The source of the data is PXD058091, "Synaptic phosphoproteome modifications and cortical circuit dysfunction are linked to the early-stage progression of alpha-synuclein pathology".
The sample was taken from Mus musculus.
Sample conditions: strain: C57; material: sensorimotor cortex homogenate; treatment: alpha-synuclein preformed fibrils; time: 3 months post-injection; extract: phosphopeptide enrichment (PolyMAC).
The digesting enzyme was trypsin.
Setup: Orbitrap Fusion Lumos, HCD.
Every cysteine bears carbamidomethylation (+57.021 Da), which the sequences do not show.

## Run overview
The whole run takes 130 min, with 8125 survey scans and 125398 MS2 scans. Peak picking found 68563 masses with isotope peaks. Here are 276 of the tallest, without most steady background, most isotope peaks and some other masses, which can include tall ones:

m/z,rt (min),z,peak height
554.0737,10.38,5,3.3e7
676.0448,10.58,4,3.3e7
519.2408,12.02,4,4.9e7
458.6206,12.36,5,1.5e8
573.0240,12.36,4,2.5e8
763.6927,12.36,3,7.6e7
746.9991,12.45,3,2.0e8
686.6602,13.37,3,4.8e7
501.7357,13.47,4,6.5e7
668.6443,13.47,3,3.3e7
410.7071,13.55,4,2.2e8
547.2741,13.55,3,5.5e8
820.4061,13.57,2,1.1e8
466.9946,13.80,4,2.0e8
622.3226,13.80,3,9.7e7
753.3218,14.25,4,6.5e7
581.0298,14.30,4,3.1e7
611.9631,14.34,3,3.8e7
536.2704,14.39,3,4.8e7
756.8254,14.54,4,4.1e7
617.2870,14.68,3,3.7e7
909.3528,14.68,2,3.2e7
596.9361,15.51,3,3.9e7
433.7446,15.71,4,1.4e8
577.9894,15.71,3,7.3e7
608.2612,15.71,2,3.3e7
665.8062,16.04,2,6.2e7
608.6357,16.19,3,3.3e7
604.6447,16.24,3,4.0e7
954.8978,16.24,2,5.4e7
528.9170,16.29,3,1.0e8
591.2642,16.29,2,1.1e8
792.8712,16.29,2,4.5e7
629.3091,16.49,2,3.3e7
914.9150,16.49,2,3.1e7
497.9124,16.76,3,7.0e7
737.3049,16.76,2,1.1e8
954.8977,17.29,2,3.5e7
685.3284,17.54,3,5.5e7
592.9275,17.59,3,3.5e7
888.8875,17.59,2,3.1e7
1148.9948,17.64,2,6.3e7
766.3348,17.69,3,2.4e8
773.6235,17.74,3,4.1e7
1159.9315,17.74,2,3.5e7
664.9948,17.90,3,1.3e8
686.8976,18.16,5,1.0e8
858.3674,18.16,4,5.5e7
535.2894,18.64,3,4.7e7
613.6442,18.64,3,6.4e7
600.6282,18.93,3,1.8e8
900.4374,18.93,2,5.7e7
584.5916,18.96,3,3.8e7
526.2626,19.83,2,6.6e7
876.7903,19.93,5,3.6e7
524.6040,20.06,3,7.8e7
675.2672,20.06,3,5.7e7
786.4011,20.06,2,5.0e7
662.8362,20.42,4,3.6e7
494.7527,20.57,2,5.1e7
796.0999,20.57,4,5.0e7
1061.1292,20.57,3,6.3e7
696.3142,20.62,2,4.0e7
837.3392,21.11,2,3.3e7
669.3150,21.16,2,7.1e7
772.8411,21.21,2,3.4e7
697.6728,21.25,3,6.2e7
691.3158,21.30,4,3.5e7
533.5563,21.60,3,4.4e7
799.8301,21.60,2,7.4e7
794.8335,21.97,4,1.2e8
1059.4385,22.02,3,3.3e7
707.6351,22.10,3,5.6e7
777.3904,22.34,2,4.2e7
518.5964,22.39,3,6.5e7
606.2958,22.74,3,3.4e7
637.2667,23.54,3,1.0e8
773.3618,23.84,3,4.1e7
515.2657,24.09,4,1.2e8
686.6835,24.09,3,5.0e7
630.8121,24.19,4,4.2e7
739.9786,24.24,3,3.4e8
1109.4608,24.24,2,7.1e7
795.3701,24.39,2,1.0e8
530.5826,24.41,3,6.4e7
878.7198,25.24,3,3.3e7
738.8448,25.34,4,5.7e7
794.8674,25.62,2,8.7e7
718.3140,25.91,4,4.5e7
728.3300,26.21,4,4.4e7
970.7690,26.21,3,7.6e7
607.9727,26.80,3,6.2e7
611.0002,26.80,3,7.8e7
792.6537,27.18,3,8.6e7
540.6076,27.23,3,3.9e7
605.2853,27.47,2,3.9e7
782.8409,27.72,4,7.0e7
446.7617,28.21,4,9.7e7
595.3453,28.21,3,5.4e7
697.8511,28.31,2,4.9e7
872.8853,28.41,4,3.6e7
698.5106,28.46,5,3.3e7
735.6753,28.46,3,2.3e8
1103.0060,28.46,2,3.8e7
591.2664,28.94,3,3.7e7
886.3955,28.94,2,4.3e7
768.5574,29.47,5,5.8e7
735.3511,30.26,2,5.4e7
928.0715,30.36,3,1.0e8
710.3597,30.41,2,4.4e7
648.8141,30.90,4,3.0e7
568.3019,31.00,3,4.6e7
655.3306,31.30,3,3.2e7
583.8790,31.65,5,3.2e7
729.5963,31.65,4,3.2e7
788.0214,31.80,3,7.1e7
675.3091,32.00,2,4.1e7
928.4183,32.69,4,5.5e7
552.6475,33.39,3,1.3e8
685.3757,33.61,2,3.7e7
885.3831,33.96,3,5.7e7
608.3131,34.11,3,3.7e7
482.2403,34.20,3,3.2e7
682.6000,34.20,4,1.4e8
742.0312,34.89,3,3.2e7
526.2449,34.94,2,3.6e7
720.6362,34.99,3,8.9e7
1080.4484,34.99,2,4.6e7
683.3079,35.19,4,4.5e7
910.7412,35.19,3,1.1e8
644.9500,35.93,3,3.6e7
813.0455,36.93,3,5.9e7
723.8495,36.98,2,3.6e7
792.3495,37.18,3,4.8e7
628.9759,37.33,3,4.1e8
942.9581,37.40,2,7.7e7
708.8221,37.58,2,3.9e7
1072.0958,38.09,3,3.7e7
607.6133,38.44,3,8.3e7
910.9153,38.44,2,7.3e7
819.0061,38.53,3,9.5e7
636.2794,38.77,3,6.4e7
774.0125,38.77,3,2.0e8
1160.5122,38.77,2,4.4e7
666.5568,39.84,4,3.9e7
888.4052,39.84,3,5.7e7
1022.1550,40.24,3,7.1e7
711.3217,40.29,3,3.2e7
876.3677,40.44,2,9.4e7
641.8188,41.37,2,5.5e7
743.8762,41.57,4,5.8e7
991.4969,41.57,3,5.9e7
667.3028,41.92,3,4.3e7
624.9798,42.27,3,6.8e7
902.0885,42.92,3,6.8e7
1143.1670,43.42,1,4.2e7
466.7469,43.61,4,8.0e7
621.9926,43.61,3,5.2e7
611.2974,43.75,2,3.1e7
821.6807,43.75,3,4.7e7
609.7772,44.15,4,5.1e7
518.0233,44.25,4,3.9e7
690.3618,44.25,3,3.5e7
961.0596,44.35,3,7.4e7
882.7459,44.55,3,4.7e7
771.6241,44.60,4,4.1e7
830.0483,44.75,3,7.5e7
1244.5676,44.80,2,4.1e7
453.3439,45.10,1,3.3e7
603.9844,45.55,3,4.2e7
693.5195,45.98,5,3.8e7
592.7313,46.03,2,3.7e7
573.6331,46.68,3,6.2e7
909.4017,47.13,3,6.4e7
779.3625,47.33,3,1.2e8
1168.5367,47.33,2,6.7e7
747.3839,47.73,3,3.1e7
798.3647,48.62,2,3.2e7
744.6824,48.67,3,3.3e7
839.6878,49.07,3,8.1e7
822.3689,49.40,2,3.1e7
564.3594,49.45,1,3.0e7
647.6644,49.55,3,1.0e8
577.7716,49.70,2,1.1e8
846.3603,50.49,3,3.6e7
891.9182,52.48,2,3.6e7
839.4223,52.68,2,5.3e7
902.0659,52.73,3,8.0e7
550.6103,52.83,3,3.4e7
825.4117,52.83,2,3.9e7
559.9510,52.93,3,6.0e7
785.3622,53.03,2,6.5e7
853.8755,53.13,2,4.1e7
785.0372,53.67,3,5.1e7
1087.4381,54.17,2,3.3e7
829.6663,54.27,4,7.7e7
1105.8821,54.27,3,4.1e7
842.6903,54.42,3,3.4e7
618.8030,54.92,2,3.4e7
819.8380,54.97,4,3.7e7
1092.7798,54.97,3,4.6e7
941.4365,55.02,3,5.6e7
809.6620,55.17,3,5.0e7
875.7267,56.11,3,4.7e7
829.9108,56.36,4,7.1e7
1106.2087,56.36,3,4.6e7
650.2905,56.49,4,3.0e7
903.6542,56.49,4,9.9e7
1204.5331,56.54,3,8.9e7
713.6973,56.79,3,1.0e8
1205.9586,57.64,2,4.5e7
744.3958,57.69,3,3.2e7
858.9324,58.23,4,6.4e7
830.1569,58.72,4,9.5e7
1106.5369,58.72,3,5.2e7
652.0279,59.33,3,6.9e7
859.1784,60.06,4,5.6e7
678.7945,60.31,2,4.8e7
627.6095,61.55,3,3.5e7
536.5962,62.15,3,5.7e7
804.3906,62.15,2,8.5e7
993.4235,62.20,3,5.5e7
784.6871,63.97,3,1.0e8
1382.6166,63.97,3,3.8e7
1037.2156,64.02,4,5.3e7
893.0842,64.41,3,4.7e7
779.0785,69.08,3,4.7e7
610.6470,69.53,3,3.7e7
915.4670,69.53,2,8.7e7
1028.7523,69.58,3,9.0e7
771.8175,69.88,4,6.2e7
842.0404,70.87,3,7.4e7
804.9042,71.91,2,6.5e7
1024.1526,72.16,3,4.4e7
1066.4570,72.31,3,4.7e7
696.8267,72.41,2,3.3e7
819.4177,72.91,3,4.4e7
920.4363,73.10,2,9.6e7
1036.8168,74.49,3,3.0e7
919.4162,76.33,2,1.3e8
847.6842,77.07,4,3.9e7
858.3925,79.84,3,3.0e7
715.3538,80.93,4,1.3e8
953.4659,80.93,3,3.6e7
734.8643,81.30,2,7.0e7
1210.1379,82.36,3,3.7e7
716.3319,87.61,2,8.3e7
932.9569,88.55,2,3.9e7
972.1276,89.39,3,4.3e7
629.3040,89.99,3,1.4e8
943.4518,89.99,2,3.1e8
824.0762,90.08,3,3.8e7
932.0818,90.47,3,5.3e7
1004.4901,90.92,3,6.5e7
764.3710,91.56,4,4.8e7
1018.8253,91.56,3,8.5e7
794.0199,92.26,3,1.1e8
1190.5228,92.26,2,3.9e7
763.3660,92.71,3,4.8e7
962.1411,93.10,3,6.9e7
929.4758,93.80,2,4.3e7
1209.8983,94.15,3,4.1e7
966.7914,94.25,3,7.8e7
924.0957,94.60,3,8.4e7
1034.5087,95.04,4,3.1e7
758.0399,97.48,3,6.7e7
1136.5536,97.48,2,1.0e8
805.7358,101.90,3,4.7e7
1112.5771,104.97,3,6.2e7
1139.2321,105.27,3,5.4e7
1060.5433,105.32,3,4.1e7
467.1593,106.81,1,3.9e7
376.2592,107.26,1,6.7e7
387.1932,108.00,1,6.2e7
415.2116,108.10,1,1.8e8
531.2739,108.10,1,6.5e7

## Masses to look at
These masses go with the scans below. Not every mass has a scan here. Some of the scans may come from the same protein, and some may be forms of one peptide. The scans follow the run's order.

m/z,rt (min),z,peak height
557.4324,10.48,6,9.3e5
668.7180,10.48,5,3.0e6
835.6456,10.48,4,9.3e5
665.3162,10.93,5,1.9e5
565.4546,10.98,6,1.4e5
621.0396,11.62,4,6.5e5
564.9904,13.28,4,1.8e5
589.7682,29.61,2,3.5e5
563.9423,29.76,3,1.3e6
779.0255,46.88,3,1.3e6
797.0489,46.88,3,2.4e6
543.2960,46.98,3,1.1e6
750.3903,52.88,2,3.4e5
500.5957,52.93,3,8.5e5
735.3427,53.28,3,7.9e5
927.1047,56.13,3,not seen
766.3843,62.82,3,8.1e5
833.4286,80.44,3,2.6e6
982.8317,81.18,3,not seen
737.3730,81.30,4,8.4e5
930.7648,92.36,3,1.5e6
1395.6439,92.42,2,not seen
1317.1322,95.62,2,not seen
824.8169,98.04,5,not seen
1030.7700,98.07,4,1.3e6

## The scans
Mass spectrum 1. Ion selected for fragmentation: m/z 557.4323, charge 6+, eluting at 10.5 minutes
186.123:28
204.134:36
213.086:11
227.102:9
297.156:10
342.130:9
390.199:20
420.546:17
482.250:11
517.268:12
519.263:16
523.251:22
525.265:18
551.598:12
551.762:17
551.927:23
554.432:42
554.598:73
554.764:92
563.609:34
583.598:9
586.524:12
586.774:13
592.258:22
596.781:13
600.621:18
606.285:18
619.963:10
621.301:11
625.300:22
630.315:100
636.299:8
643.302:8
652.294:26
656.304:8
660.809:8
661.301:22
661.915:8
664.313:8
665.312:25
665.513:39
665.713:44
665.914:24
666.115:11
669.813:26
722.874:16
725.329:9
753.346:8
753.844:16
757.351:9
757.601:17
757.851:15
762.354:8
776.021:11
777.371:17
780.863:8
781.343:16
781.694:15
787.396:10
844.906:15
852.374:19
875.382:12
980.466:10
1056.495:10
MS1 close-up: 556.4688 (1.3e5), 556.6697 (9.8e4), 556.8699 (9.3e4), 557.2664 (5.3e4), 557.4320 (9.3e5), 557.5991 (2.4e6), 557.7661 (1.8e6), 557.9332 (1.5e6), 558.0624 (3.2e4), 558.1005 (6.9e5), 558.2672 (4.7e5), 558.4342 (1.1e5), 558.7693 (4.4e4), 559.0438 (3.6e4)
Peak labels: {"y2+ +GK": 204.134, "y4+ +GE": 390.199, "y6+ +SD": 592.258, "y8+ +GK": 777.371, "y10++ +KQ": 517.268, "y12++ +PE": 630.315, "y12+++": 420.546, "y14++ +GK": 722.874, "y14+++": 482.250, "y15++ +E": 787.396, "y15+++": 525.265, "y16++ +D": 844.906, "y16+++": 563.609, "y18+++ +GQ": 625.300, "y22+++": 781.694, "b12++": 669.813, "b14++ +QG": 762.354, "y2-H2O+": 186.123, "b3-NH3+": 297.156, "b5-NH3+": 523.251, "b6-NH3+": 652.294, "b7-NH3+": 781.343, "b8-NH3+": 852.374, "b9-NH3+": 980.466, "b11-NH3++": 596.781, "b12-H2O++": 660.809, "b12-NH3++": 661.301, "b13-NH3++": 725.329, "b14-H2O++": 753.346, "b14-NH3++": 753.844, "b16-NH3++": 875.382, "precursor-H2O^6": 554.432, "precursor-NH3^6": 554.598, "int(PD)": 213.086, "int(PE)": 227.102, "int(PDE)": 342.130, "precursor-NH3^6 13C": 554.764}
Leading candidate: QGKPEEEAKPDEQGQDEGKPEKQGKSDGEGK
Reliability: 90%
Close rivals: none close
Source protein: Transcription elongation factor A protein-like 3 (Tceal3, Q8R0A5)

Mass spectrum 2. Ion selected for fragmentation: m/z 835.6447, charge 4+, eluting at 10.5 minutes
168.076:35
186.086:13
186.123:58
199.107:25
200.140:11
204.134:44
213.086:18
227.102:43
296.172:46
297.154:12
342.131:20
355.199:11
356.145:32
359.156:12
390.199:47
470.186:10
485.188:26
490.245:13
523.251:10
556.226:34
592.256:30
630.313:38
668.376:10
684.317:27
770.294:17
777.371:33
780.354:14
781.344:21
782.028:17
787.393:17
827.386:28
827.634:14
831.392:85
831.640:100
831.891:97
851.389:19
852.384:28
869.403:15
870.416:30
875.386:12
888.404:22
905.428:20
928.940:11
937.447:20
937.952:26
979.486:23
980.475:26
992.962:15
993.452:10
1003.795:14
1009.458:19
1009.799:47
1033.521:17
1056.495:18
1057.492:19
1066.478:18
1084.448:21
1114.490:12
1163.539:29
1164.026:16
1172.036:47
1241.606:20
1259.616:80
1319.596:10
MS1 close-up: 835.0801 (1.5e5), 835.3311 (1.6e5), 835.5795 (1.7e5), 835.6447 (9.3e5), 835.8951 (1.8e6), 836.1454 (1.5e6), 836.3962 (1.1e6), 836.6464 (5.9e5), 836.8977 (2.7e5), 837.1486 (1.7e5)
The same neutral mass as scan 1, in a different charge state and at about the same time. The peaks in common include that scan's y2+, y4+, y6+, y8+, y12++ and y15++.
Peak labels: {"y2+ +GK": 204.134, "y4+ +GE": 390.199, "y6+ +SD": 592.256, "y8+ +GK": 777.371, "y9+ +Q": 905.428, "y10+ +K": 1033.521, "y12+ +PE": 1259.616, "y12++": 630.313, "y15++ +EGK": 787.393, "y18++ +GQD": 937.447, "y22++": 1172.036, "y28+++": 1009.458, "b2+ +QG": 186.086, "b8+": 869.403, "y2-H2O+": 186.123, "y9-NH3+": 888.404, "y12-H2O+": 1241.606, "y18-NH3++": 928.940, "y19-NH3++": 992.962, "y20-NH3++": 1057.492, "y21-H2O++": 1114.490, "b2-H2O+": 168.076, "b3-H2O+": 296.172, "b3-NH3+": 297.154, "b5-NH3+": 523.251, "b7-H2O+": 780.354, "b8-H2O+": 851.389, "b9-H2O+": 979.486, "b9-NH3+": 980.475, "b9-H2O++": 490.245, "b16-NH3++": 875.386, "precursor-NH3++++": 831.392, "int(PE-CO)": 199.107, "int(AK)": 200.140, "int(PD)": 213.086, "int(PE)": 227.102, "int(PDE)": 342.131, "int(KPE)": 355.199, "int(PEE)": 356.145, "int(PDEQ)": 470.186, "int(PEEE)": 485.188, "int(PEEEA)": 556.226, "int(PEEEAK)": 684.317, "precursor-NH3++++ 13C": 831.640, "precursor-NH3++++ 13C2": 831.891, "y18++ 13C": 937.952, "y28+++ 13C": 1009.799}
Leading candidate: QGKPEEEAKPDEQGQDEGKPEKQGKSDGEGK
Reliability: 90%
Close rivals: none close
Source protein: Transcription elongation factor A protein-like 3 (Tceal3, Q8R0A5)

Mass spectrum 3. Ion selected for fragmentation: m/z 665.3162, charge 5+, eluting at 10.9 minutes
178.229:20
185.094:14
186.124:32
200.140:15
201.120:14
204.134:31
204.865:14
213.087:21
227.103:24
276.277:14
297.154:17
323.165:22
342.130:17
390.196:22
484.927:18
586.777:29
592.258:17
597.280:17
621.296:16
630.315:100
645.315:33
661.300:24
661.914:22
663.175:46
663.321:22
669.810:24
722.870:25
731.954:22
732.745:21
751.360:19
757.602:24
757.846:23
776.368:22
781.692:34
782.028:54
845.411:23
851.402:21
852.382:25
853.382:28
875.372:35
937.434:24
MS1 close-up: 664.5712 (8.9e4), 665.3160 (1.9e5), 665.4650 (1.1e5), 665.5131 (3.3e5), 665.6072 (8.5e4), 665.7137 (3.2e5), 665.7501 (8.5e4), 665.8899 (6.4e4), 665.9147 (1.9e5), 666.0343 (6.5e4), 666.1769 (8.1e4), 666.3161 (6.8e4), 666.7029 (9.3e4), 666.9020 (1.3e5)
Compared with scan 2, the neutral mass is about 17.01 Da lighter. Recurring here: that scan's y2+, y4+, y6+, y12++ and y18++. Moved by the same mass: that scan's b8+ to 852.382.
Peak labels: {"y2+ +GK": 204.134, "y4+ +GE": 390.196, "y6+ +SD": 592.258, "y12++": 630.315, "y14++ +GK": 722.870, "y18++": 937.434, "y22+++": 781.692, "b3+ +[Gln->pyro-Glu]-QGK": 297.154, "b8+": 852.382, "b12++": 661.300, "b16++": 875.372, "y2-H2O+": 186.124, "precursor-NH3^5": 661.914, "int(PDE)": 342.130, "y22+++ 13C": 782.028}
Leading candidate: [Gln->pyro-Glu]-QGKPEEEAKPDEQGQDEGKPEKQGKSDGEGK
Reliability: 90%
Close rivals: none close
Source protein: Transcription elongation factor A protein-like 3 (Tceal3, Q8R0A5)

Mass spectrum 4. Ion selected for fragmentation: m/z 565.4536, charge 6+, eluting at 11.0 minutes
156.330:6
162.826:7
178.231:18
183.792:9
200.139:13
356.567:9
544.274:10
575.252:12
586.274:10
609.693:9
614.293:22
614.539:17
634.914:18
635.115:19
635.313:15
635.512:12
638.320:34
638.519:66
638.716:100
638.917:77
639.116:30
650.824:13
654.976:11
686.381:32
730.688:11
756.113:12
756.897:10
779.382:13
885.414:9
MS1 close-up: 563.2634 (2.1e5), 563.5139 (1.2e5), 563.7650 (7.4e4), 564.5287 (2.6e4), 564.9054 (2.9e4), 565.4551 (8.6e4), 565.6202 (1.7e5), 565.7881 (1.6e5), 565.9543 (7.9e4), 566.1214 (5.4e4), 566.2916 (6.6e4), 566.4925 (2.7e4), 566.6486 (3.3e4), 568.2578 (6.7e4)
Peak labels: {"y6+": 686.381, "y12++": 650.824, "y14++ +EQ": 779.382, "y16++ +PD": 885.414, "b2+ +AK": 200.139}
Leading candidate: AKPAPRQGKPEEEAKPDEQGQDEGKPEKQGK with an M+1 precursor
Reliability: 50%
Close rivals: AKPAPRQ[Deamidated]GKPEEEAKPDEQGQDEGKPEKQGK, probability 10%
Source protein: Transcription elongation factor A protein-like 3 (Tceal3, Q8R0A5), if the peptide is right

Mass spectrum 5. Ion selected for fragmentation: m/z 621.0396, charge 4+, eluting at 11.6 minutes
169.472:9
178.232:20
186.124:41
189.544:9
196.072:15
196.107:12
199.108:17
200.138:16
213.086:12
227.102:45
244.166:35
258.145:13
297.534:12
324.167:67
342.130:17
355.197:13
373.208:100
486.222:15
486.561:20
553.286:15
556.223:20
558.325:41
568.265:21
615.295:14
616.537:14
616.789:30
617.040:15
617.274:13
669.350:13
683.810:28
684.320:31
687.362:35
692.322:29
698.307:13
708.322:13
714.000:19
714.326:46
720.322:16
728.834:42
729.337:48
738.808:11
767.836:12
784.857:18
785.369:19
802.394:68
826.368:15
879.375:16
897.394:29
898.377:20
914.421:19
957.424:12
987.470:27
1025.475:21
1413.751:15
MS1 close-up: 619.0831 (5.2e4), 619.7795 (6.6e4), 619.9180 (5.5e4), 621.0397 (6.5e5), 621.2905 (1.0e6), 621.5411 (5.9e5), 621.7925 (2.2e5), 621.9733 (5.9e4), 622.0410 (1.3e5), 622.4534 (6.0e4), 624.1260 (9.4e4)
Peak labels: {"y3+ +PEK": 373.208, "y5+ +GK": 558.325, "y6+ +E": 687.362, "y7+ +D": 802.394, "y9+ +GQ": 987.470, "y13++": 728.834, "y13+++": 486.222, "y17++": 957.424, "y19+++ +PE": 714.000, "b5+": 568.265, "b7+ +EE": 826.368, "b8+ +A": 897.394, "b9+ +K": 1025.475, "b12++ +PDE": 683.810, "y2-H2O+": 258.145, "y3-H2O+": 355.197, "y6-H2O+": 669.350, "y7-NH3+": 785.369, "y13-NH3++": 720.322, "b2-H2O+": 196.072, "b3-H2O+": 324.167, "b8-H2O+": 879.375, "b14-NH3++": 767.836, "precursor-H2O++++": 616.537, "precursor-NH3++++": 616.789, "int(GK)": 186.124, "int(PE-CO)": 199.108, "int(AK)": 200.138, "int(PD)": 213.086, "int(PE)": 227.102, "int(PDE)": 342.130, "int(PEEEA)": 556.223, "int(PEEEAK)": 684.320, "y13+++ 13C": 486.561, "precursor-NH3++++ 13C": 617.040, "y13++ 13C": 729.337}
Leading candidate: [Formyl]-QGKPEEEAKPDEQGQDEGKPEK
Reliability: 90%
Close rivals: none close
Source protein: Transcription elongation factor A protein-like 3 (Tceal3, Q8R0A5)

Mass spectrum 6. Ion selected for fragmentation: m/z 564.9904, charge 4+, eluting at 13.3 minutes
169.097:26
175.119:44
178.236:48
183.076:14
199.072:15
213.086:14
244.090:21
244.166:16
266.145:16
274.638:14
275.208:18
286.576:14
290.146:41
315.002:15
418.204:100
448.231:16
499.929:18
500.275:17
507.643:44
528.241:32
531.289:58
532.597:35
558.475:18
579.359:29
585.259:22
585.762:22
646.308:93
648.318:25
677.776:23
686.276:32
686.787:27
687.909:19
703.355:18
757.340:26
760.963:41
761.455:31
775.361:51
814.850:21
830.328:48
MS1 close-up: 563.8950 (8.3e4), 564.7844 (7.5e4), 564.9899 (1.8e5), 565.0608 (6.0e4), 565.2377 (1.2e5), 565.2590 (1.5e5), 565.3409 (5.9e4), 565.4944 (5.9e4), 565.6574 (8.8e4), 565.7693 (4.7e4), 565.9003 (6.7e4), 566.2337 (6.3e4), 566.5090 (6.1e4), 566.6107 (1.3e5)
Peak labels: {"y1+ +R": 175.119, "y2+ +D": 290.146, "y3+ +Q": 418.204, "y4+ +L": 531.289, "y4++": 266.145, "y5+ +D": 646.308, "y6+ +E": 775.361, "b12++": 677.776, "y6-H2O+": 757.340, "b2-H2O+": 199.072, "b8-H3PO4+": 830.328, "b10-H3PO4++": 528.241, "b11-H3PO4++": 585.259, "b15-H3PO4++": 814.850, "b11-H3PO4++ 13C": 585.762}
Leading candidate: TDRGTDDS[Phospho]PKNSQEDLQDR
Reliability: 65%
Close rivals: T[Phospho]DRGTDDSPKNSQEDLQDR, probability 25%; TDRGT[Phospho]DDSPKNSQEDLQDR, probability 10%
Source protein: Transcription elongation factor A protein-like 3 (Tceal3, Q8R0A5) (or a close relative)

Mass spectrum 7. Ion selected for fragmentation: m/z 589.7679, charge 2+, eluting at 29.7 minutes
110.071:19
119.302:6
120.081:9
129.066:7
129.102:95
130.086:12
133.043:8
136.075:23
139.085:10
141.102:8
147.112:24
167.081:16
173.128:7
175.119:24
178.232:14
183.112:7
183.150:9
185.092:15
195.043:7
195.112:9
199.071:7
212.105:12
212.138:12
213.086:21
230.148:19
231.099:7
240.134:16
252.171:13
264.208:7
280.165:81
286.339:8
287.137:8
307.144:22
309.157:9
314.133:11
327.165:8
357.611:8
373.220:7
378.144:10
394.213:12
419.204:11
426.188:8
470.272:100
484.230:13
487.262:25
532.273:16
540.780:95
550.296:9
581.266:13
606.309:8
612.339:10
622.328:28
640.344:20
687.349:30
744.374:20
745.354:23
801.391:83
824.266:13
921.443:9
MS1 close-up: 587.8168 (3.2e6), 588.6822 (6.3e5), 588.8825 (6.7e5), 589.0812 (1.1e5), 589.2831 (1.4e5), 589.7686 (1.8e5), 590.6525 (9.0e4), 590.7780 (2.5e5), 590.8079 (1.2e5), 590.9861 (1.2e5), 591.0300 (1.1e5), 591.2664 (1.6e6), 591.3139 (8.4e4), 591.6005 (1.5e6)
Peak labels: {"y1+ +K": 147.112, "y2+ +C": 307.144, "y6+": 687.349, "y7+ +G": 744.374, "y8+ +G": 801.391, "b3+ +S[Phospho]PL": 378.144, "y1-H2O+": 129.102, "y1-NH3+": 130.086, "y5-NH3++": 287.137, "b2-H3PO4+": 167.081, "b3-H3PO4+": 280.165, "b5-H3PO4+": 394.213, "precursor-H3PO4++": 540.780, "int(GGP)": 212.105, "int(GGPP)": 309.157, "immonium C(cam)": 133.043}
Leading candidate: S[Phospho]PLGGPPSVCK
Reliability: 99%
Close rivals: none close
Source protein: 3',5'-cyclic-AMP phosphodiesterase 4A (Pde4a, O89084)

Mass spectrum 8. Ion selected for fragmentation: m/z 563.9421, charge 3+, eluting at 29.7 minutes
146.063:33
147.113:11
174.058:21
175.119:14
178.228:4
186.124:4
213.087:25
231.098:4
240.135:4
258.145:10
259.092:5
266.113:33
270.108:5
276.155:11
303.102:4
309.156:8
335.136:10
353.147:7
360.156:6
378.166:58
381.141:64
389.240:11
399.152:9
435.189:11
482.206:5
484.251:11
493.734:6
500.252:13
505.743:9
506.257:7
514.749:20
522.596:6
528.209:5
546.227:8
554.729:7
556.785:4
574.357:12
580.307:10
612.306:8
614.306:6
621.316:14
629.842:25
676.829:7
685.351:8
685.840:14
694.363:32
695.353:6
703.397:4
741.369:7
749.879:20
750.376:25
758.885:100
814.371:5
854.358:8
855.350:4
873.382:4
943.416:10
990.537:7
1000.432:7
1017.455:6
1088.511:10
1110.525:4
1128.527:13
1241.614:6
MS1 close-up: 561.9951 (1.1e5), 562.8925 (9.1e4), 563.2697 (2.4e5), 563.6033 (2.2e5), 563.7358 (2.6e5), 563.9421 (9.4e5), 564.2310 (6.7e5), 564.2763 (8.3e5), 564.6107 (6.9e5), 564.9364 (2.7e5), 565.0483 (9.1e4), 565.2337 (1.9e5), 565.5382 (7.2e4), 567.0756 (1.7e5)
Peak labels: {"y1+ +K": 147.113, "y2+ +E": 276.155, "y3+ +L": 389.240, "y5+ +GK": 574.357, "y6+ +E": 703.397, "y10++": 580.307, "y11++ +V": 629.842, "y12++ +E": 694.363, "y13++ +E": 758.885, "y13+++": 506.257, "b1+ +[Acetyl]-M": 174.058, "b2+ +E": 303.102, "b7+": 873.382, "y2-H2O+": 258.145, "y12-H2O++": 685.351, "y13-H2O++": 749.879, "y13-NH3++": 750.376, "a1+": 146.063, "int(GK)": 186.124, "int(EE-CO)": 231.098, "int(EE)": 259.092}
Leading candidate: [Acetyl]-MEEVRGENEGKLEK
Reliability: 99%
Close rivals: none close
Source protein: Transcription elongation factor A protein-like 3 (Tceal3, Q8R0A5)

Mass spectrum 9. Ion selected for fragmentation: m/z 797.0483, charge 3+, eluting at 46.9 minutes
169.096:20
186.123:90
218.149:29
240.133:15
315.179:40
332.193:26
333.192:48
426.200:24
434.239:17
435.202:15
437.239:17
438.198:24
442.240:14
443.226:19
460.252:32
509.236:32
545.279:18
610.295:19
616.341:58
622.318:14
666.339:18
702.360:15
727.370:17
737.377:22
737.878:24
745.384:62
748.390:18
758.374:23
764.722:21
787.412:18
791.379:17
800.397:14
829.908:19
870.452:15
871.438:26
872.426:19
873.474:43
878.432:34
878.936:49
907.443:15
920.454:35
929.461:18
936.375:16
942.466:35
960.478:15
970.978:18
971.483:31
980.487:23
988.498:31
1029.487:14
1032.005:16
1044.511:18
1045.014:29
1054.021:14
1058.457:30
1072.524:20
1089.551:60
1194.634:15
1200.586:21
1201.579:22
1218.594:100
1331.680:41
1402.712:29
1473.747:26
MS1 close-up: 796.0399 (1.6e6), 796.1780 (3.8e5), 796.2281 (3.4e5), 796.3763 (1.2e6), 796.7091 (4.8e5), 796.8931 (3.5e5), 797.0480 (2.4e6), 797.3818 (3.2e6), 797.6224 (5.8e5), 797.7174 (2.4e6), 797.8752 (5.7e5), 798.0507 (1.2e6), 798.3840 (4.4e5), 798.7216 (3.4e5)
Peak labels: {"y2+ +AK": 218.149, "y3+ +N": 332.193, "y4+ +Q": 460.252, "y6+ +GV": 616.341, "y7+ +E": 745.384, "y8+ +K": 873.474, "y8++": 437.239, "y9+ +D": 988.498, "y10+ +T": 1089.551, "y10++": 545.279, "y11+ +E": 1218.594, "y12+ +I": 1331.680, "y12++": 666.339, "y13+ +A": 1402.712, "y14+ +A": 1473.747, "y14++": 737.377, "b2+ +GK": 186.123, "b3+ +F": 333.192, "b4+ +T": 434.239, "b10+": 1058.457, "b19++": 1029.487, "y4-H2O+": 442.240, "y4-NH3+": 443.226, "y7-H2O+": 727.370, "y9-NH3+": 971.483, "y10-NH3+": 1072.524, "y11-H2O+": 1200.586, "y11-NH3+": 1201.579, "y17-H3PO4++": 878.936, "y18-H3PO4++": 929.461, "b2-NH3+": 169.096, "b3-H2O+": 315.179, "b10-H3PO4+": 960.478, "b19-H3PO4++": 980.487, "precursor-NH3+++": 791.379, "y14++ 13C": 737.878}
Leading candidate: GKFTTS[Phospho]DVAAIETDKEGVQNAK
Reliability: 95%
Close rivals: none close
Source protein: Hexokinase-1 (Hk1, P17710)

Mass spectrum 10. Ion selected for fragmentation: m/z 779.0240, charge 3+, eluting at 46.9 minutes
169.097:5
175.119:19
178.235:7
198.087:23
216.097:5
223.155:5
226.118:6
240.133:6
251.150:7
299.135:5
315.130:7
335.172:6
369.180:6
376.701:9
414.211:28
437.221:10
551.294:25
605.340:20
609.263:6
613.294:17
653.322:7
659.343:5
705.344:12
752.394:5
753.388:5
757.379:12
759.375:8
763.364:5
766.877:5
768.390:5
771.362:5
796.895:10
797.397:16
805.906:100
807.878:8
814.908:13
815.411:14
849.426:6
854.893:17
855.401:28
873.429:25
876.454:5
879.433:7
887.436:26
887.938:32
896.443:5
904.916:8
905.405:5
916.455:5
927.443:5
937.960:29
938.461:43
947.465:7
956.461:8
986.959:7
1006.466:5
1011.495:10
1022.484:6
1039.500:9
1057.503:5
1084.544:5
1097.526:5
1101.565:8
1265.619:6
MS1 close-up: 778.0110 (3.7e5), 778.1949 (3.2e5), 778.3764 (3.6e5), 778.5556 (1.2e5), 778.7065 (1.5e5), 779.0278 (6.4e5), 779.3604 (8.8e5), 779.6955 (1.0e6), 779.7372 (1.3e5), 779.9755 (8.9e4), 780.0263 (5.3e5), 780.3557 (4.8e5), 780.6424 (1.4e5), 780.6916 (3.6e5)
Peak labels: {"y1+ +R": 175.119, "y5+": 605.340, "y9++": 551.294, "y14++": 854.893, "b3+ +GSA": 216.097, "y9-NH3+": 1084.544, "y13-H3PO4++": 757.379, "y14-H3PO4++": 805.906, "y15-H3PO4++": 887.436, "y16-H3PO4++": 937.960, "y17-H3PO4++": 1011.495, "b3-H2O+": 198.087, "b6-H2O+": 609.263, "y14++ 13C": 855.401, "y15-H3PO4++ 13C": 887.938, "y16-H3PO4++ 13C": 938.461}
Leading candidate: GSAFTYPSQQS[Phospho]PRNEPYVAR
Reliability: 80%
Close rivals: GSAFTYPS[Phospho]QQSPRNEPYVAR, probability 10%
Source protein: Potassium voltage-gated channel subfamily KQT member 3 (Kcnq3, Q8K3F6)

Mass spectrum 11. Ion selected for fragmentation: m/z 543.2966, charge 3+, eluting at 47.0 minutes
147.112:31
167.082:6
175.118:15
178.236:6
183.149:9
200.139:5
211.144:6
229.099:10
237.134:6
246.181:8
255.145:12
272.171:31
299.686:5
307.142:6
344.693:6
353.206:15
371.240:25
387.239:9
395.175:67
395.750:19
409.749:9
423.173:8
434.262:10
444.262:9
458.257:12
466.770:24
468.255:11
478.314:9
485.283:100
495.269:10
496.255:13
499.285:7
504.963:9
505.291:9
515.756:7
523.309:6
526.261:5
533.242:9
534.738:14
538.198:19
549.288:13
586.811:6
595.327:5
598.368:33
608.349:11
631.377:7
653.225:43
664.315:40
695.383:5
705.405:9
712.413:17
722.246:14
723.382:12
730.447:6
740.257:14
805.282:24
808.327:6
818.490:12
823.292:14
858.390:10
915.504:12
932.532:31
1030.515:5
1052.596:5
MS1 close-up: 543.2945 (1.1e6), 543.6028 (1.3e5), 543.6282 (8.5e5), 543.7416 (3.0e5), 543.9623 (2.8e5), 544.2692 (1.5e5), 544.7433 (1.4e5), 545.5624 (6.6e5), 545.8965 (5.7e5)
Peak labels: {"y1+ +R": 175.118, "y2+ +P": 272.171, "y3+ +V": 371.240, "y4+ +N": 485.283, "y5+ +I": 598.368, "y5++": 299.686, "y6+ +N": 712.413, "b4+": 478.314, "b9+": 1030.515, "b9++": 515.756, "y2-NH3+": 255.145, "y4-NH3+": 468.255, "y6-NH3+": 695.383, "y10-H3PO4+": 1052.596, "y11-H3PO4++": 595.327, "b7-H3PO4+": 705.405, "b7-H3PO4++": 353.206, "b8-H3PO4+": 818.490, "b8-H3PO4++": 409.749, "b9-H3PO4+": 932.532, "b9-H3PO4++": 466.770, "b10-H3PO4++": 523.309, "int(VH)": 237.134}
Leading candidate: KLVHTGS[Phospho]LNINVPR
Reliability: 60%
Close rivals: KLVHT[Phospho]GSLNINVPR, probability 40%
Source protein: 3',5'-cyclic-AMP phosphodiesterase 4A (Pde4a, O89084)

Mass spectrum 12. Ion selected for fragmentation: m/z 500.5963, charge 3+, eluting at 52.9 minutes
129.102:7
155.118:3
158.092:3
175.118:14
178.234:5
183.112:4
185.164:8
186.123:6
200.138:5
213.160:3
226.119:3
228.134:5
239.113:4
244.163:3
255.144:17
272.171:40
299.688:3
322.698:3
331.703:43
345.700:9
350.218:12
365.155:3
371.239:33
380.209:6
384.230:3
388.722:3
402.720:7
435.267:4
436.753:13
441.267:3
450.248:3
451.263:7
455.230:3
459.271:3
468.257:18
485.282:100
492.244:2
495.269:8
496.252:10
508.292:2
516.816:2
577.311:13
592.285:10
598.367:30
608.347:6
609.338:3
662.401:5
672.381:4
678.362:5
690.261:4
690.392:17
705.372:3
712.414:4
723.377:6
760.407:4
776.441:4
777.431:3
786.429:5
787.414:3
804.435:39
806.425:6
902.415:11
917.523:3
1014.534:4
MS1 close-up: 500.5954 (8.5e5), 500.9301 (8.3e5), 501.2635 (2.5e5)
Peak labels: {"y1+ +R": 175.118, "y2+ +P": 272.171, "y3+ +V": 371.239, "y3++": 186.123, "y4+ +N": 485.282, "y5+ +I": 598.367, "y5++": 299.688, "y6+ +N": 712.414, "b2+ +LV": 213.160, "b3+ +H": 350.218, "b4+ +T": 451.263, "b5+ +G": 508.292, "b8+ +S[Phospho]LN": 902.415, "y1-NH3+": 158.092, "y2-NH3+": 255.144, "y4-NH3+": 468.257, "b6-H3PO4+": 577.311, "b7-H3PO4+": 690.392, "b7-H3PO4++": 345.700, "b8-H3PO4+": 804.435, "b8-H3PO4++": 402.720, "b9-H3PO4+": 917.523, "a2+": 185.164, "int(LN-CO)": 200.138, "int(LN)": 228.134, "int(HT)": 239.113}
Leading candidate: LVHTGS[Phospho]LNINVPR
Reliability: 98%
Close rivals: none close
Source protein: 3',5'-cyclic-AMP phosphodiesterase 4A (Pde4a, O89084)

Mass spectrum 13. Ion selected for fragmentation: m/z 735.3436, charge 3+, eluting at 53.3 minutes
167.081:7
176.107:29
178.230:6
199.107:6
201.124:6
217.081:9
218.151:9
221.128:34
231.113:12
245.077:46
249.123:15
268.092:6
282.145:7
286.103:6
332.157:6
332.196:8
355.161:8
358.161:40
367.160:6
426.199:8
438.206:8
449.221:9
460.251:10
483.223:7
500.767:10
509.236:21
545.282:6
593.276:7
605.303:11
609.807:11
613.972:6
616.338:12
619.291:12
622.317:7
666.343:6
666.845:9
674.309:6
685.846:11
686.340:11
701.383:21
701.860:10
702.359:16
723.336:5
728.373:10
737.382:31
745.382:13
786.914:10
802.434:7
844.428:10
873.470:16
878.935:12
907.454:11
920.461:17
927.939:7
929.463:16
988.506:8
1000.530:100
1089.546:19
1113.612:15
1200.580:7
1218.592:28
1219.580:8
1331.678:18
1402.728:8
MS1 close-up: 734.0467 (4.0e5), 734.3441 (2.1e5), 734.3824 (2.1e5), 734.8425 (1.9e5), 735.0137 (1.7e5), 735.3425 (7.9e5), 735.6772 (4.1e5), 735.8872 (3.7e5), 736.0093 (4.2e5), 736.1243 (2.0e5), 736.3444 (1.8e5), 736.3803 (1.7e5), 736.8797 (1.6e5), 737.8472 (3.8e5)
Relative to scan 9, the neutral mass is about 185.11 Da lighter. Shared peaks include scan 9's y9+, y10+, y10++, y11+, y12+, y12++, y13+ and y14++. Moved by the same mass: that scan's b4+ to 249.123 (b2+ here).
Peak labels: {"y2+ +AK": 218.151, "y3+ +N": 332.196, "y4+ +Q": 460.251, "y6+ +GV": 616.338, "y7+ +E": 745.382, "y8+ +K": 873.470, "y9+ +D": 988.506, "y10+ +T": 1089.546, "y10++": 545.282, "y11+ +E": 1218.592, "y11++": 609.807, "y12+ +I": 1331.678, "y12++": 666.343, "y13+ +A": 1402.728, "y13++": 701.860, "y14++ +A": 737.382, "y15++ +V": 786.914, "y16++ +D": 844.428, "y17++ +S[Phospho]": 927.939, "b2+ +FT": 249.123, "y2-NH3+": 201.124, "y11-H2O+": 1200.580, "y14-H2O++": 728.373, "y17-H3PO4++": 878.935, "y18-H3PO4++": 929.463, "b2-H2O+": 231.113, "b3-H2O+": 332.157, "a2+": 221.128, "int(TD)": 217.081, "y12++ 13C": 666.845, "y13++ 13C": 702.359}
Leading candidate: FTTS[Phospho]DVAAIETDKEGVQNAK
Reliability: 90%
Close rivals: FTT[Phospho]SDVAAIETDKEGVQNAK, probability 5%
Source protein: Hexokinase-1 (Hk1, P17710)
Likely co-fragmented peptide: DEILPTTPISEQK, 2+, precursor 735.89. Ions: b2+ 245.077, b3+ 358.161, y6+ 701.383, y7+ 802.434, y9+ 1000.530, y10+ 1113.612

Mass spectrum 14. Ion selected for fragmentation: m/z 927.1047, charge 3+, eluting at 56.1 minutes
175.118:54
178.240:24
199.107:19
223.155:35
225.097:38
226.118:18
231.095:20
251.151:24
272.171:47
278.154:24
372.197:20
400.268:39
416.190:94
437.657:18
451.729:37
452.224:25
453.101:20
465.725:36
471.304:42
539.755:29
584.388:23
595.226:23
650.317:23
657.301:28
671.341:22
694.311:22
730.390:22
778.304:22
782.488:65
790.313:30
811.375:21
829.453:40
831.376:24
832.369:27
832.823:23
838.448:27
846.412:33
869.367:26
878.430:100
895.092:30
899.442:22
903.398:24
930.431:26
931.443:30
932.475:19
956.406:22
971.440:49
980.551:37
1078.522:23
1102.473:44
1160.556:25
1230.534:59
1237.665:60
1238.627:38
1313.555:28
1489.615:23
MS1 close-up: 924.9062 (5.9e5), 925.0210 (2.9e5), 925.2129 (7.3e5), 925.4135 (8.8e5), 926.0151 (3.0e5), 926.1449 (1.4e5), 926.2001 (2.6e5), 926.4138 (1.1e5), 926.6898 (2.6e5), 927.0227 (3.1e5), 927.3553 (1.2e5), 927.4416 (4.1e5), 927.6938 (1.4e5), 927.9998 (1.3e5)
Peak labels: {"y1+ +R": 175.118, "y2+ +P": 272.171, "y3+ +K": 400.268, "y4+ +A": 471.304, "y5+ +L": 584.388, "y7+ +PT": 782.488, "y9+ +ES[Phospho]": 1078.522, "b10+": 971.440, "b11+ +M": 1102.473, "b12+ +Q": 1230.534, "y9-H3PO4+": 980.551, "y11-H3PO4+": 1237.665, "b7-H2O+": 650.317, "b13-H2O+": 1313.555, "b13-H2O++": 657.301}
Leading candidate: SGISHSVTSDMQTIEQES[Phospho]PTLAKPR
Reliability: 90%
Close rivals: none close
Source protein: ADP-ribosylation factor GTPase-activating protein 3 (Arfgap3, Q9D8S3)

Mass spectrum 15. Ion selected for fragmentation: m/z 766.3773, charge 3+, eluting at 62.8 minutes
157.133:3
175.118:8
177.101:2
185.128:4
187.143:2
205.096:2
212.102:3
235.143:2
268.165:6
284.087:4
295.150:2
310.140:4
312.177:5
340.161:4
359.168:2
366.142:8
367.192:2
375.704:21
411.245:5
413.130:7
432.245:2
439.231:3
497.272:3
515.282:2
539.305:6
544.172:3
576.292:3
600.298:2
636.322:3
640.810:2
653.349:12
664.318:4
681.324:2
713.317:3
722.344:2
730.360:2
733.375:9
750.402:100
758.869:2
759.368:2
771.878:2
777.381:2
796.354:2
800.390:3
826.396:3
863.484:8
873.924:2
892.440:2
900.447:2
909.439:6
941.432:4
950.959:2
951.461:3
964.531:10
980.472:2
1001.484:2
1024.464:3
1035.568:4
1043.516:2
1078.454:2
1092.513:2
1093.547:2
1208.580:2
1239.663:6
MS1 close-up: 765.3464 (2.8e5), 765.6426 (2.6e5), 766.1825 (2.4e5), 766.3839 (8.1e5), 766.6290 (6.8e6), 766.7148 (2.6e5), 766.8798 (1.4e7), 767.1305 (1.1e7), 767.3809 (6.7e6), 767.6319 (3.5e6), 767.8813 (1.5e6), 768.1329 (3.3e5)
Peak labels: {"y1+ +R": 175.118, "y6+": 800.390, "y12++": 730.360, "y8-NH3+": 951.461, "y16-H2O++": 909.439}
Leading candidate: NLPHTAGM[Oxidation]PTRHPAHT[Phospho]PLPR
Reliability: 55%
Close rivals: none close
Source protein: Collagen alpha-1(XXIV) chain (Col24a1, Q30D77), if the peptide is right

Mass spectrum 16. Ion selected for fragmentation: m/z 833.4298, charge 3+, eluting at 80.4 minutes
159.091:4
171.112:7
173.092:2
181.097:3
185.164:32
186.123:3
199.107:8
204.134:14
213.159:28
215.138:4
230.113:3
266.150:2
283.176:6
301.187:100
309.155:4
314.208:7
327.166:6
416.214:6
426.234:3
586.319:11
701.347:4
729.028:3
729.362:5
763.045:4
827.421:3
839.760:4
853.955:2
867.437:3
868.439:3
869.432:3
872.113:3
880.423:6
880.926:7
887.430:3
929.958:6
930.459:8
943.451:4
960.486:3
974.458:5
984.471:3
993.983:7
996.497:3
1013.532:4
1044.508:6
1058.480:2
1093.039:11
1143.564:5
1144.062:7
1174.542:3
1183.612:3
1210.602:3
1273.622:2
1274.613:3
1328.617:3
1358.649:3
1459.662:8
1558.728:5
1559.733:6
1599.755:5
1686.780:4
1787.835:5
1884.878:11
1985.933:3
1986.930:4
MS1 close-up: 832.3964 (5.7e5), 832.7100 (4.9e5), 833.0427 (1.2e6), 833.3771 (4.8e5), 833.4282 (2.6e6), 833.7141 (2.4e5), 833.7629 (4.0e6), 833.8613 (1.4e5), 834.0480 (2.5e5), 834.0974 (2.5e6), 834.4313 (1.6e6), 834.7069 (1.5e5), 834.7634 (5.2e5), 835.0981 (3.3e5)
Peak labels: {"y2+ +GK": 204.134, "y3+ +P": 301.187, "y4+ +D": 416.214, "y6+ +GL": 586.319, "y7+ +D": 701.347, "y8+ +W": 887.430, "y9+ +S": 974.458, "y13+": 1358.649, "y16++ +MNR": 880.423, "y17++ +V": 929.958, "y18++ +Q": 993.983, "y19++ +T": 1044.508, "y20++ +P": 1093.039, "y20+++": 729.028, "y21++ +T": 1143.564, "b2+ +VL": 213.159, "b3+ +T": 314.208, "y2-H2O+": 186.123, "y3-H2O+": 283.176, "a2+": 185.164, "precursor-H2O+++": 827.421, "int(GL)": 171.112, "int(TP-H2O)": 181.097, "int(TP)": 199.107, "int(LT)": 215.138, "int(TQ)": 230.113, "int(PTQ-H2O)": 309.155, "int(PTQ)": 327.166, "int(PTQV)": 426.234, "immonium W": 159.091, "y20+++ 13C": 729.362, "y16++ 13C": 880.926, "y17++ 13C": 930.459, "y21++ 13C": 1144.062}
Leading candidate: VLTPTQVMNRPSSISWDGLDPGK
Reliability: 99%
Close rivals: none close
Source protein: Phosphatidylethanolamine-binding protein 1 (Pebp1, P70296)

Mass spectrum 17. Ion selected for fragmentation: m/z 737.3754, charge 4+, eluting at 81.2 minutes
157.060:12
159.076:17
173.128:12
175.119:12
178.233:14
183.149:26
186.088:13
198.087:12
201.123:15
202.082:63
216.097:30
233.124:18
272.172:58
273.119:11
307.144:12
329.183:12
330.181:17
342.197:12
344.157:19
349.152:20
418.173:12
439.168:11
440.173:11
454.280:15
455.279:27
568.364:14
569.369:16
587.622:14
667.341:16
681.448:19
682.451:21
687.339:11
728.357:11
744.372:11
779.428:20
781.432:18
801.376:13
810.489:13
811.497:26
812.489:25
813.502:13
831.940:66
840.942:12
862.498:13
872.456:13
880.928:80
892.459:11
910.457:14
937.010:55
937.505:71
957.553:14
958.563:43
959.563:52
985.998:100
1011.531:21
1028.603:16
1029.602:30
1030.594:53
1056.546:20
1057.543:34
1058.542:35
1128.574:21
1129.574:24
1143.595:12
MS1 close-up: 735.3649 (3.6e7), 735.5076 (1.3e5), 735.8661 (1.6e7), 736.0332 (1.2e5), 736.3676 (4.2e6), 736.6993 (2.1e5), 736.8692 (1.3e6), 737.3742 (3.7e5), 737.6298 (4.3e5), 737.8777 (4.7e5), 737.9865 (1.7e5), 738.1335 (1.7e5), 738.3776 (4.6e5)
Peak labels: {"y2+ +CK": 307.144, "y7+": 744.372, "y10+ +PLG": 1011.531, "y16++": 880.928, "y16+++": 587.622, "y18++ +PI": 985.998, "b2+ +SN": 202.082, "b3+ +F": 349.152, "y16-H3PO4++": 831.940, "y18-H3PO4++": 937.010, "b4-H2O+": 418.173, "b10-NH3+": 1056.546, "int(LTN)": 329.183, "y18-H3PO4++ 13C": 937.505}
Leading candidate: SNFSLLTNVPIPSNKRS[Phospho]PLGGPPSVCK
Reliability: 70%
Close rivals: SNFSLLTNVPIPS[Phospho]NKRSPLGGPPSVCK, probability 20%
Source protein: 3',5'-cyclic-AMP phosphodiesterase 4A (Pde4a, O89084)

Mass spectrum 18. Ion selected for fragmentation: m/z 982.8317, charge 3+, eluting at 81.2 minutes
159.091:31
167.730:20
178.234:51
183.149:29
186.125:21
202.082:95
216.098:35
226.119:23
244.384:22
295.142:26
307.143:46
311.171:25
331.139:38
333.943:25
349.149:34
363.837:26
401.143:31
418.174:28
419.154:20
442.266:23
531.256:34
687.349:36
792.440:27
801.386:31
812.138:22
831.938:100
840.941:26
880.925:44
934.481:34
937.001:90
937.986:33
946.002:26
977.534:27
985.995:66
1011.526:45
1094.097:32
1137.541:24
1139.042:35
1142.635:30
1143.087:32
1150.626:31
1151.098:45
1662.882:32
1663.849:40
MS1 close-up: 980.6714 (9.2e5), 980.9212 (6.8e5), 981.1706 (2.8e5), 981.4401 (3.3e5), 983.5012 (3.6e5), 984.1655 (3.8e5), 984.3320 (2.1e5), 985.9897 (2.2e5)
Relative to scan 7, the neutral mass is about 1767.95 Da heavier. The peaks in common include that scan's y2+, y6+ and y8+.
Peak labels: {"y2+ +CK": 307.143, "y6+": 687.349, "y8+ +GG": 801.386, "y10+ +PL": 1011.526, "y16++": 880.925, "y18++ +PI": 985.995, "y21++ +TNV": 1143.087, "b2+ +SN": 202.082, "b3+ +F": 349.149, "y16-H3PO4+": 1662.882, "y16-H3PO4++": 831.938, "y18-H3PO4++": 937.001, "y21-H3PO4++": 1094.097, "y22-H3PO4++": 1150.626, "b3-H2O+": 331.139, "b4-H2O+": 418.174, "b4-NH3+": 419.154, "b5-H2O+": 531.256, "int(TN)": 216.098, "int(NVP)": 311.171, "int(LLTN)": 442.266}
Leading candidate: SNFSLLTNVPIPSNKRS[Phospho]PLGGPPSVCK
Reliability: 80%
Close rivals: SNFSLLTNVPIPS[Phospho]NKRSPLGGPPSVCK, probability 10%
Source protein: 3',5'-cyclic-AMP phosphodiesterase 4A (Pde4a, O89084)

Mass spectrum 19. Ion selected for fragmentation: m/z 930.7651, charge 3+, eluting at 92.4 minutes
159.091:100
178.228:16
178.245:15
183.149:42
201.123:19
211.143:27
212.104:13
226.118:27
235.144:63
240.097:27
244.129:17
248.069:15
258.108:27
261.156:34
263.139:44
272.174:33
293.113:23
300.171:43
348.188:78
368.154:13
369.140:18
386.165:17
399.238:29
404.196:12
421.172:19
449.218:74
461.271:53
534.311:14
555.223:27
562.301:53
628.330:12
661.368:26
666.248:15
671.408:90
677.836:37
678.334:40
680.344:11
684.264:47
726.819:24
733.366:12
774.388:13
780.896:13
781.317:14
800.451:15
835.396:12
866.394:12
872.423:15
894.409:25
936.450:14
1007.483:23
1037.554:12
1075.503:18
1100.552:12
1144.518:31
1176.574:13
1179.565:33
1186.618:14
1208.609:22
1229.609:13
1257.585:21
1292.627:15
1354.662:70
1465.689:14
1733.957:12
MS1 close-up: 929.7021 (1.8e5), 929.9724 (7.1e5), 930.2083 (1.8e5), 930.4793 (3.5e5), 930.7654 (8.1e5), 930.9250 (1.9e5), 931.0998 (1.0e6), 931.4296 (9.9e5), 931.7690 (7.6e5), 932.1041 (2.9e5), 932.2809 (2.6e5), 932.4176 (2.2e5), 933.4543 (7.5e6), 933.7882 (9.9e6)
Peak labels: {"y2+ +NK": 261.156, "y3+ +S": 348.188, "y4+ +L": 461.271, "y6+ +PI": 671.408, "y7+ +E": 800.451, "y9+ +CD": 1075.503, "y12++ +PLS[Phospho]": 726.819, "b2+ +YV": 263.139, "b3+ +W": 449.218, "b4+ +L": 562.301, "b5+ +V": 661.368, "y2-NH3+": 244.129, "y10-H3PO4+": 1144.518, "y12-H3PO4+": 1354.662, "y12-H3PO4++": 677.836, "a2+": 235.144, "int(PL-CO)": 183.149, "int(LS)": 201.123, "int(PL)": 211.143, "int(QP)": 226.118, "int(EQ-H2O)": 240.097, "int(EQ)": 258.108, "int(WL-CO)": 272.174, "int(YE)": 293.113, "int(WL)": 300.171, "int(QEQ-H2O)": 368.154, "int(QEQ)": 386.165, "int(VWL)": 399.238, "int(YEQ)": 421.172, "immonium W": 159.091, "y12-H3PO4++ 13C": 678.334}
Leading candidate: YVWLVYEQEQPLS[Phospho]CDEPILSNK
Reliability: 99%
Close rivals: none close
Source protein: Phosphatidylethanolamine-binding protein 1 (Pebp1, P70296)

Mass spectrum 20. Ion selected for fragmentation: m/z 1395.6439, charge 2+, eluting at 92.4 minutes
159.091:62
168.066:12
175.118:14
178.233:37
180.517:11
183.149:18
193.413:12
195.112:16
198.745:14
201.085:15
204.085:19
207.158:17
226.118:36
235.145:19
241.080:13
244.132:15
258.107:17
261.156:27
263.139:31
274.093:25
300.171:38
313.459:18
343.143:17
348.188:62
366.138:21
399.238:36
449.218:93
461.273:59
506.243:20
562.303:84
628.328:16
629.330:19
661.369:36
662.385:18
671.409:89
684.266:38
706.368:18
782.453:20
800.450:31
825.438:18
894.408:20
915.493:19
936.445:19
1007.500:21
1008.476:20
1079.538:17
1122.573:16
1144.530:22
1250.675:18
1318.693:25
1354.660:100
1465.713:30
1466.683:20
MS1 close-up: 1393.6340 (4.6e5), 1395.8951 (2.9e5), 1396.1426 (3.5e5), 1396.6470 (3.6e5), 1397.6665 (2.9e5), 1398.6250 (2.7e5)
Same neutral mass as scan 19, in a different charge state and at about the same time. The peaks in common include that scan's b3+, b4+, b5+, y2+, y3+, y4+, y6+ and y7+.
Peak labels: {"y2+ +NK": 261.156, "y3+ +S": 348.188, "y4+ +L": 461.273, "y6+ +PI": 671.409, "y7+ +E": 800.450, "b2+ +YV": 263.139, "b3+ +W": 449.218, "b4+ +L": 562.303, "b5+ +V": 661.369, "y2-NH3+": 244.132, "y10-H3PO4+": 1144.530, "y12-H3PO4+": 1354.660, "a2+": 235.145, "int(QP)": 226.118, "int(EQ)": 258.107, "int(WL)": 300.171, "int(VWL)": 399.238, "immonium W": 159.091}
Leading candidate: YVWLVYEQEQPLS[Phospho]CDEPILSNK
Reliability: 99%
Close rivals: none close
Source protein: Phosphatidylethanolamine-binding protein 1 (Pebp1, P70296)

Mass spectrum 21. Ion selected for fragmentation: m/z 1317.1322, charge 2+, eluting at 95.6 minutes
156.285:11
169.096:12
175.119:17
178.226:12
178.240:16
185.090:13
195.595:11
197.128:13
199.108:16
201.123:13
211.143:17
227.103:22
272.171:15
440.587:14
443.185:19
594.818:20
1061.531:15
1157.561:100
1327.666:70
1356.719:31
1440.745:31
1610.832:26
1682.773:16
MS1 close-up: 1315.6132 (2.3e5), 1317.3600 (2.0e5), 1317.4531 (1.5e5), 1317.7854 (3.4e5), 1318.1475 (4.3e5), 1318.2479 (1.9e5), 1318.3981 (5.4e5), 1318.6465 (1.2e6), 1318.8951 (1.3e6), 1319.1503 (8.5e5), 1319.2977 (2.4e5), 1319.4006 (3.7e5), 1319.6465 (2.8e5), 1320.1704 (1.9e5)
Peak labels: {"y1+ +R": 175.119, "y2+ +P": 272.171, "y11+": 1157.561, "y13+ +GL": 1327.666, "y14+ +L": 1440.745, "b2-H2O+": 197.128, "int(AP)": 169.096, "int(PS)": 185.090, "int(LP)": 211.143}
Leading candidate: TLS[Phospho]PSEEAQGLLGLPSMAAEVEAPR
Reliability: 55%
Close rivals: T[Phospho]LSPSEEAQGLLGLPSMAAEVEAPR, probability 20%; TLSPS[Phospho]EEAQGLLGLPSMAAEVEAPR, probability 15%
Source protein: 3',5'-cyclic-AMP phosphodiesterase 4A (Pde4a, O89084)

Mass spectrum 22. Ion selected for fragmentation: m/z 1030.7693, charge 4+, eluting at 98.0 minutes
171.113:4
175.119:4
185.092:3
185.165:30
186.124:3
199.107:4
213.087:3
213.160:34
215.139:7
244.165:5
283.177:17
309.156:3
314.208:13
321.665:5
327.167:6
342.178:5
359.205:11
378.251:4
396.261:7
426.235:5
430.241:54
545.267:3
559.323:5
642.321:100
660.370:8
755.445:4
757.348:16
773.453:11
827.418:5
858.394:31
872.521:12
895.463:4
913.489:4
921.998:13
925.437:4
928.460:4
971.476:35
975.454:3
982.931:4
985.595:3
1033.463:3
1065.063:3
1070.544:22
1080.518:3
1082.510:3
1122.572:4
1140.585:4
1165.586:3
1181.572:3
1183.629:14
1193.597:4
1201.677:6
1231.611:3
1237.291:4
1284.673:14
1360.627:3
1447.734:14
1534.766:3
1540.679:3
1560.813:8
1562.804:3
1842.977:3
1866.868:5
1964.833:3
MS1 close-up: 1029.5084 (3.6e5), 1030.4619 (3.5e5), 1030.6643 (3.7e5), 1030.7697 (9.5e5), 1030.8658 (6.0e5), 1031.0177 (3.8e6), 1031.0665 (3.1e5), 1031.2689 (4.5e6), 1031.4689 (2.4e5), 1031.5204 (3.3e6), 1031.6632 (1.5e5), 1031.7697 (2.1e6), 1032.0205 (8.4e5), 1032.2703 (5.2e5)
Peak labels: {"y1+ +R": 175.119, "y3+ +PS": 359.205, "y4+ +A": 430.241, "y5+ +D": 545.267, "y6+ +P": 642.321, "y6++": 321.665, "y7+ +D": 757.348, "y8+ +T": 858.394, "y9+ +L": 971.476, "y10+ +V": 1070.544, "y11+ +L": 1183.629, "y12+ +T": 1284.673, "y13+ +Y": 1447.734, "y14+ +L": 1560.813, "y17+ +PGK": 1842.977, "y17++": 921.998, "b2+ +VL": 213.160, "b3+ +T": 314.208, "y3-NH3+": 342.178, "y17-NH3++": 913.489, "b23-H3PO4++": 1231.611, "a2+": 185.165, "int(GL)": 171.113, "int(PS)": 185.092, "int(GK)": 186.124, "int(TP)": 199.107, "int(DP)": 213.087, "int(LT)": 215.139, "int(PGK)": 283.177, "int(PTQ-H2O)": 309.156, "int(PTQ)": 327.167, "int(PGKL)": 396.261, "int(PTQV)": 426.235, "int(PGKLY)": 559.323, "int(PGKLYT)": 660.370}
Leading candidate: VLTPTQVMNRPSSIS[Phospho]WDGLDPGKLYTLVLTDPDAPSR
Reliability: 25%
Close rivals: VLTPTQVMNRPSS[Phospho]ISWDGLDPGKLYTLVLTDPDAPSR, probability 25%; VLTPTQVMNRPS[Phospho]SISWDGLDPGKLYTLVLTDPDAPSR, probability 20%; VLTPT[Phospho]QVMNRPSSISWDGLDPGKLYTLVLTDPDAPSR, probability 15%
Source protein: Phosphatidylethanolamine-binding protein 1 (Pebp1, P70296)

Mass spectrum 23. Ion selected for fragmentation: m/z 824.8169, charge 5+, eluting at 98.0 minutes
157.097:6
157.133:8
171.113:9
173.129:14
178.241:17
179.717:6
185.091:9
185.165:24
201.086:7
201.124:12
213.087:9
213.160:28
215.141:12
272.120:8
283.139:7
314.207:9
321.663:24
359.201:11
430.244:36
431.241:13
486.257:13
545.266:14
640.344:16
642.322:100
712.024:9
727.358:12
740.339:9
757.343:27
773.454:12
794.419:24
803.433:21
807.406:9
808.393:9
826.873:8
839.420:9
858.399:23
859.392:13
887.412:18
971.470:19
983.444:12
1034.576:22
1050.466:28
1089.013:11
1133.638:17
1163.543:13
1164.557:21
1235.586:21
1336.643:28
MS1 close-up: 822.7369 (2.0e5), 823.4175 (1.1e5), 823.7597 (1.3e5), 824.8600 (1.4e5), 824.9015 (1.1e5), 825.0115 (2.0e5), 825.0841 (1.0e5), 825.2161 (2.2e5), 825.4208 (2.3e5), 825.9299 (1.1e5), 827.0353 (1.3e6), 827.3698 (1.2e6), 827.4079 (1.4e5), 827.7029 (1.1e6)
Peak labels: {"y3+ +PSR": 359.201, "y4+ +A": 430.244, "y5+ +D": 545.266, "y6+ +P": 642.322, "y6++": 321.663, "y7+ +D": 757.343, "y8+ +T": 858.399, "y9+ +L": 971.470, "b2+ +VL": 213.160, "b3+ +T": 314.207, "a2+": 185.165, "int(PGKLYT[Phospho])": 740.339}
Leading candidate: VLTPTQVMNRPSSISWDGLDPGKLYT[Phospho]LVLTDPDAPSR
Reliability: 20%
Close rivals: VLTPTQVMNRPSSIS[Phospho]WDGLDPGKLYTLVLTDPDAPSR, probability 15%; VLTPTQVMNRPSS[Phospho]ISWDGLDPGKLYTLVLTDPDAPSR, probability 15%; VLTPTQVMNRPS[Phospho]SISWDGLDPGKLYTLVLTDPDAPSR, probability 15%
Source protein: Phosphatidylethanolamine-binding protein 1 (Pebp1, P70296), if the peptide is right

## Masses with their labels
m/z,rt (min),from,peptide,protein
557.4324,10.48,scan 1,QGKPEEEAKPDEQGQDEGKPEKQGKSDGEGK,Tceal3
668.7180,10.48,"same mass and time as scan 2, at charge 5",QGKPEEEAKPDEQGQDEGKPEKQGKSDGEGK,Tceal3
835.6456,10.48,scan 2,QGKPEEEAKPDEQGQDEGKPEKQGKSDGEGK,Tceal3
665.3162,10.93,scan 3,[Gln->pyro-Glu]-QGKPEEEAKPDEQGQDEGKPEKQGKSDGEGK,Tceal3
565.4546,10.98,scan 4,AKPAPRQGKPEEEAKPDEQGQDEGKPEKQGK with an M+1 precursor (uncertain),"Tceal3, if the peptide is right"
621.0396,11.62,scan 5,[Formyl]-QGKPEEEAKPDEQGQDEGKPEK,Tceal3
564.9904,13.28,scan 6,TDRGTDDS[Phospho]PKNSQEDLQDR (site uncertain),Tceal3 (or a close relative)
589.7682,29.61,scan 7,S[Phospho]PLGGPPSVCK,Pde4a
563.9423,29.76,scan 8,[Acetyl]-MEEVRGENEGKLEK,Tceal3
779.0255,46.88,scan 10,GSAFTYPSQQS[Phospho]PRNEPYVAR (site uncertain),Kcnq3
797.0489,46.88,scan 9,GKFTTS[Phospho]DVAAIETDKEGVQNAK,Hk1
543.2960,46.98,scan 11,KLVHTGS[Phospho]LNINVPR (site uncertain),Pde4a
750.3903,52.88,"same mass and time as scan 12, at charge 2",LVHTGS[Phospho]LNINVPR,Pde4a
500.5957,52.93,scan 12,LVHTGS[Phospho]LNINVPR,Pde4a
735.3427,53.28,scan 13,FTTS[Phospho]DVAAIETDKEGVQNAK (site uncertain),Hk1
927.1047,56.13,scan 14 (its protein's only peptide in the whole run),SGISHSVTSDMQTIEQES[Phospho]PTLAKPR,Arfgap3 (rests on one peptide)
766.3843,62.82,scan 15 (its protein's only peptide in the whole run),NLPHTAGM[Oxidation]PTRHPAHT[Phospho]PLPR (uncertain),"Col24a1, if the peptide is right (rests on one peptide)"
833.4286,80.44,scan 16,VLTPTQVMNRPSSISWDGLDPGK,Pebp1
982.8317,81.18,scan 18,SNFSLLTNVPIPSNKRS[Phospho]PLGGPPSVCK (site uncertain),Pde4a
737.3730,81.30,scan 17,SNFSLLTNVPIPSNKRS[Phospho]PLGGPPSVCK (site uncertain),Pde4a
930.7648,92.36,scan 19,YVWLVYEQEQPLS[Phospho]CDEPILSNK,Pebp1
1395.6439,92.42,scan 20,YVWLVYEQEQPLS[Phospho]CDEPILSNK,Pebp1
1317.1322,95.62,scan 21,TLS[Phospho]PSEEAQGLLGLPSMAAEVEAPR (site uncertain),Pde4a
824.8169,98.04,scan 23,VLTPTQVMNRPSSISWDGLDPGKLYT[Phospho]LVLTDPDAPSR (only a guess),"Pebp1, if the peptide is right"
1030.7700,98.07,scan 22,VLTPTQVMNRPSSIS[Phospho]WDGLDPGKLYTLVLTDPDAPSR (site uncertain),Pebp1

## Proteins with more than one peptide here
- Scans 1, 2, 3, 5, 6 and 8: 4 peptides of Transcription elongation factor A protein-like 3 (Tceal3, Q8R0A5). These scans cover residues 1-14, 46-76 and 113-131 of its 200 residues. 1 of the peptides could also come from a close relative. Scan 4 may belong here too.
- Scans 7, 11, 12, 17, 18 and 21: 5 peptides of 3',5'-cyclic-AMP phosphodiesterase 4A (Pde4a, O89084). These scans cover residues 188-214, 327-340 and 784-808 of its 844 residues.
- Scans 9 and 13: 2 peptides of Hexokinase-1 (Hk1, P17710). These scans cover residues 388-409 of its 974 residues.
- Scans 16, 19, 20 and 22: 3 peptides of Phosphatidylethanolamine-binding protein 1 (Pebp1, P70296). These scans cover residues 40-76 and 120-141 of its 187 residues. Scan 23 may belong here too.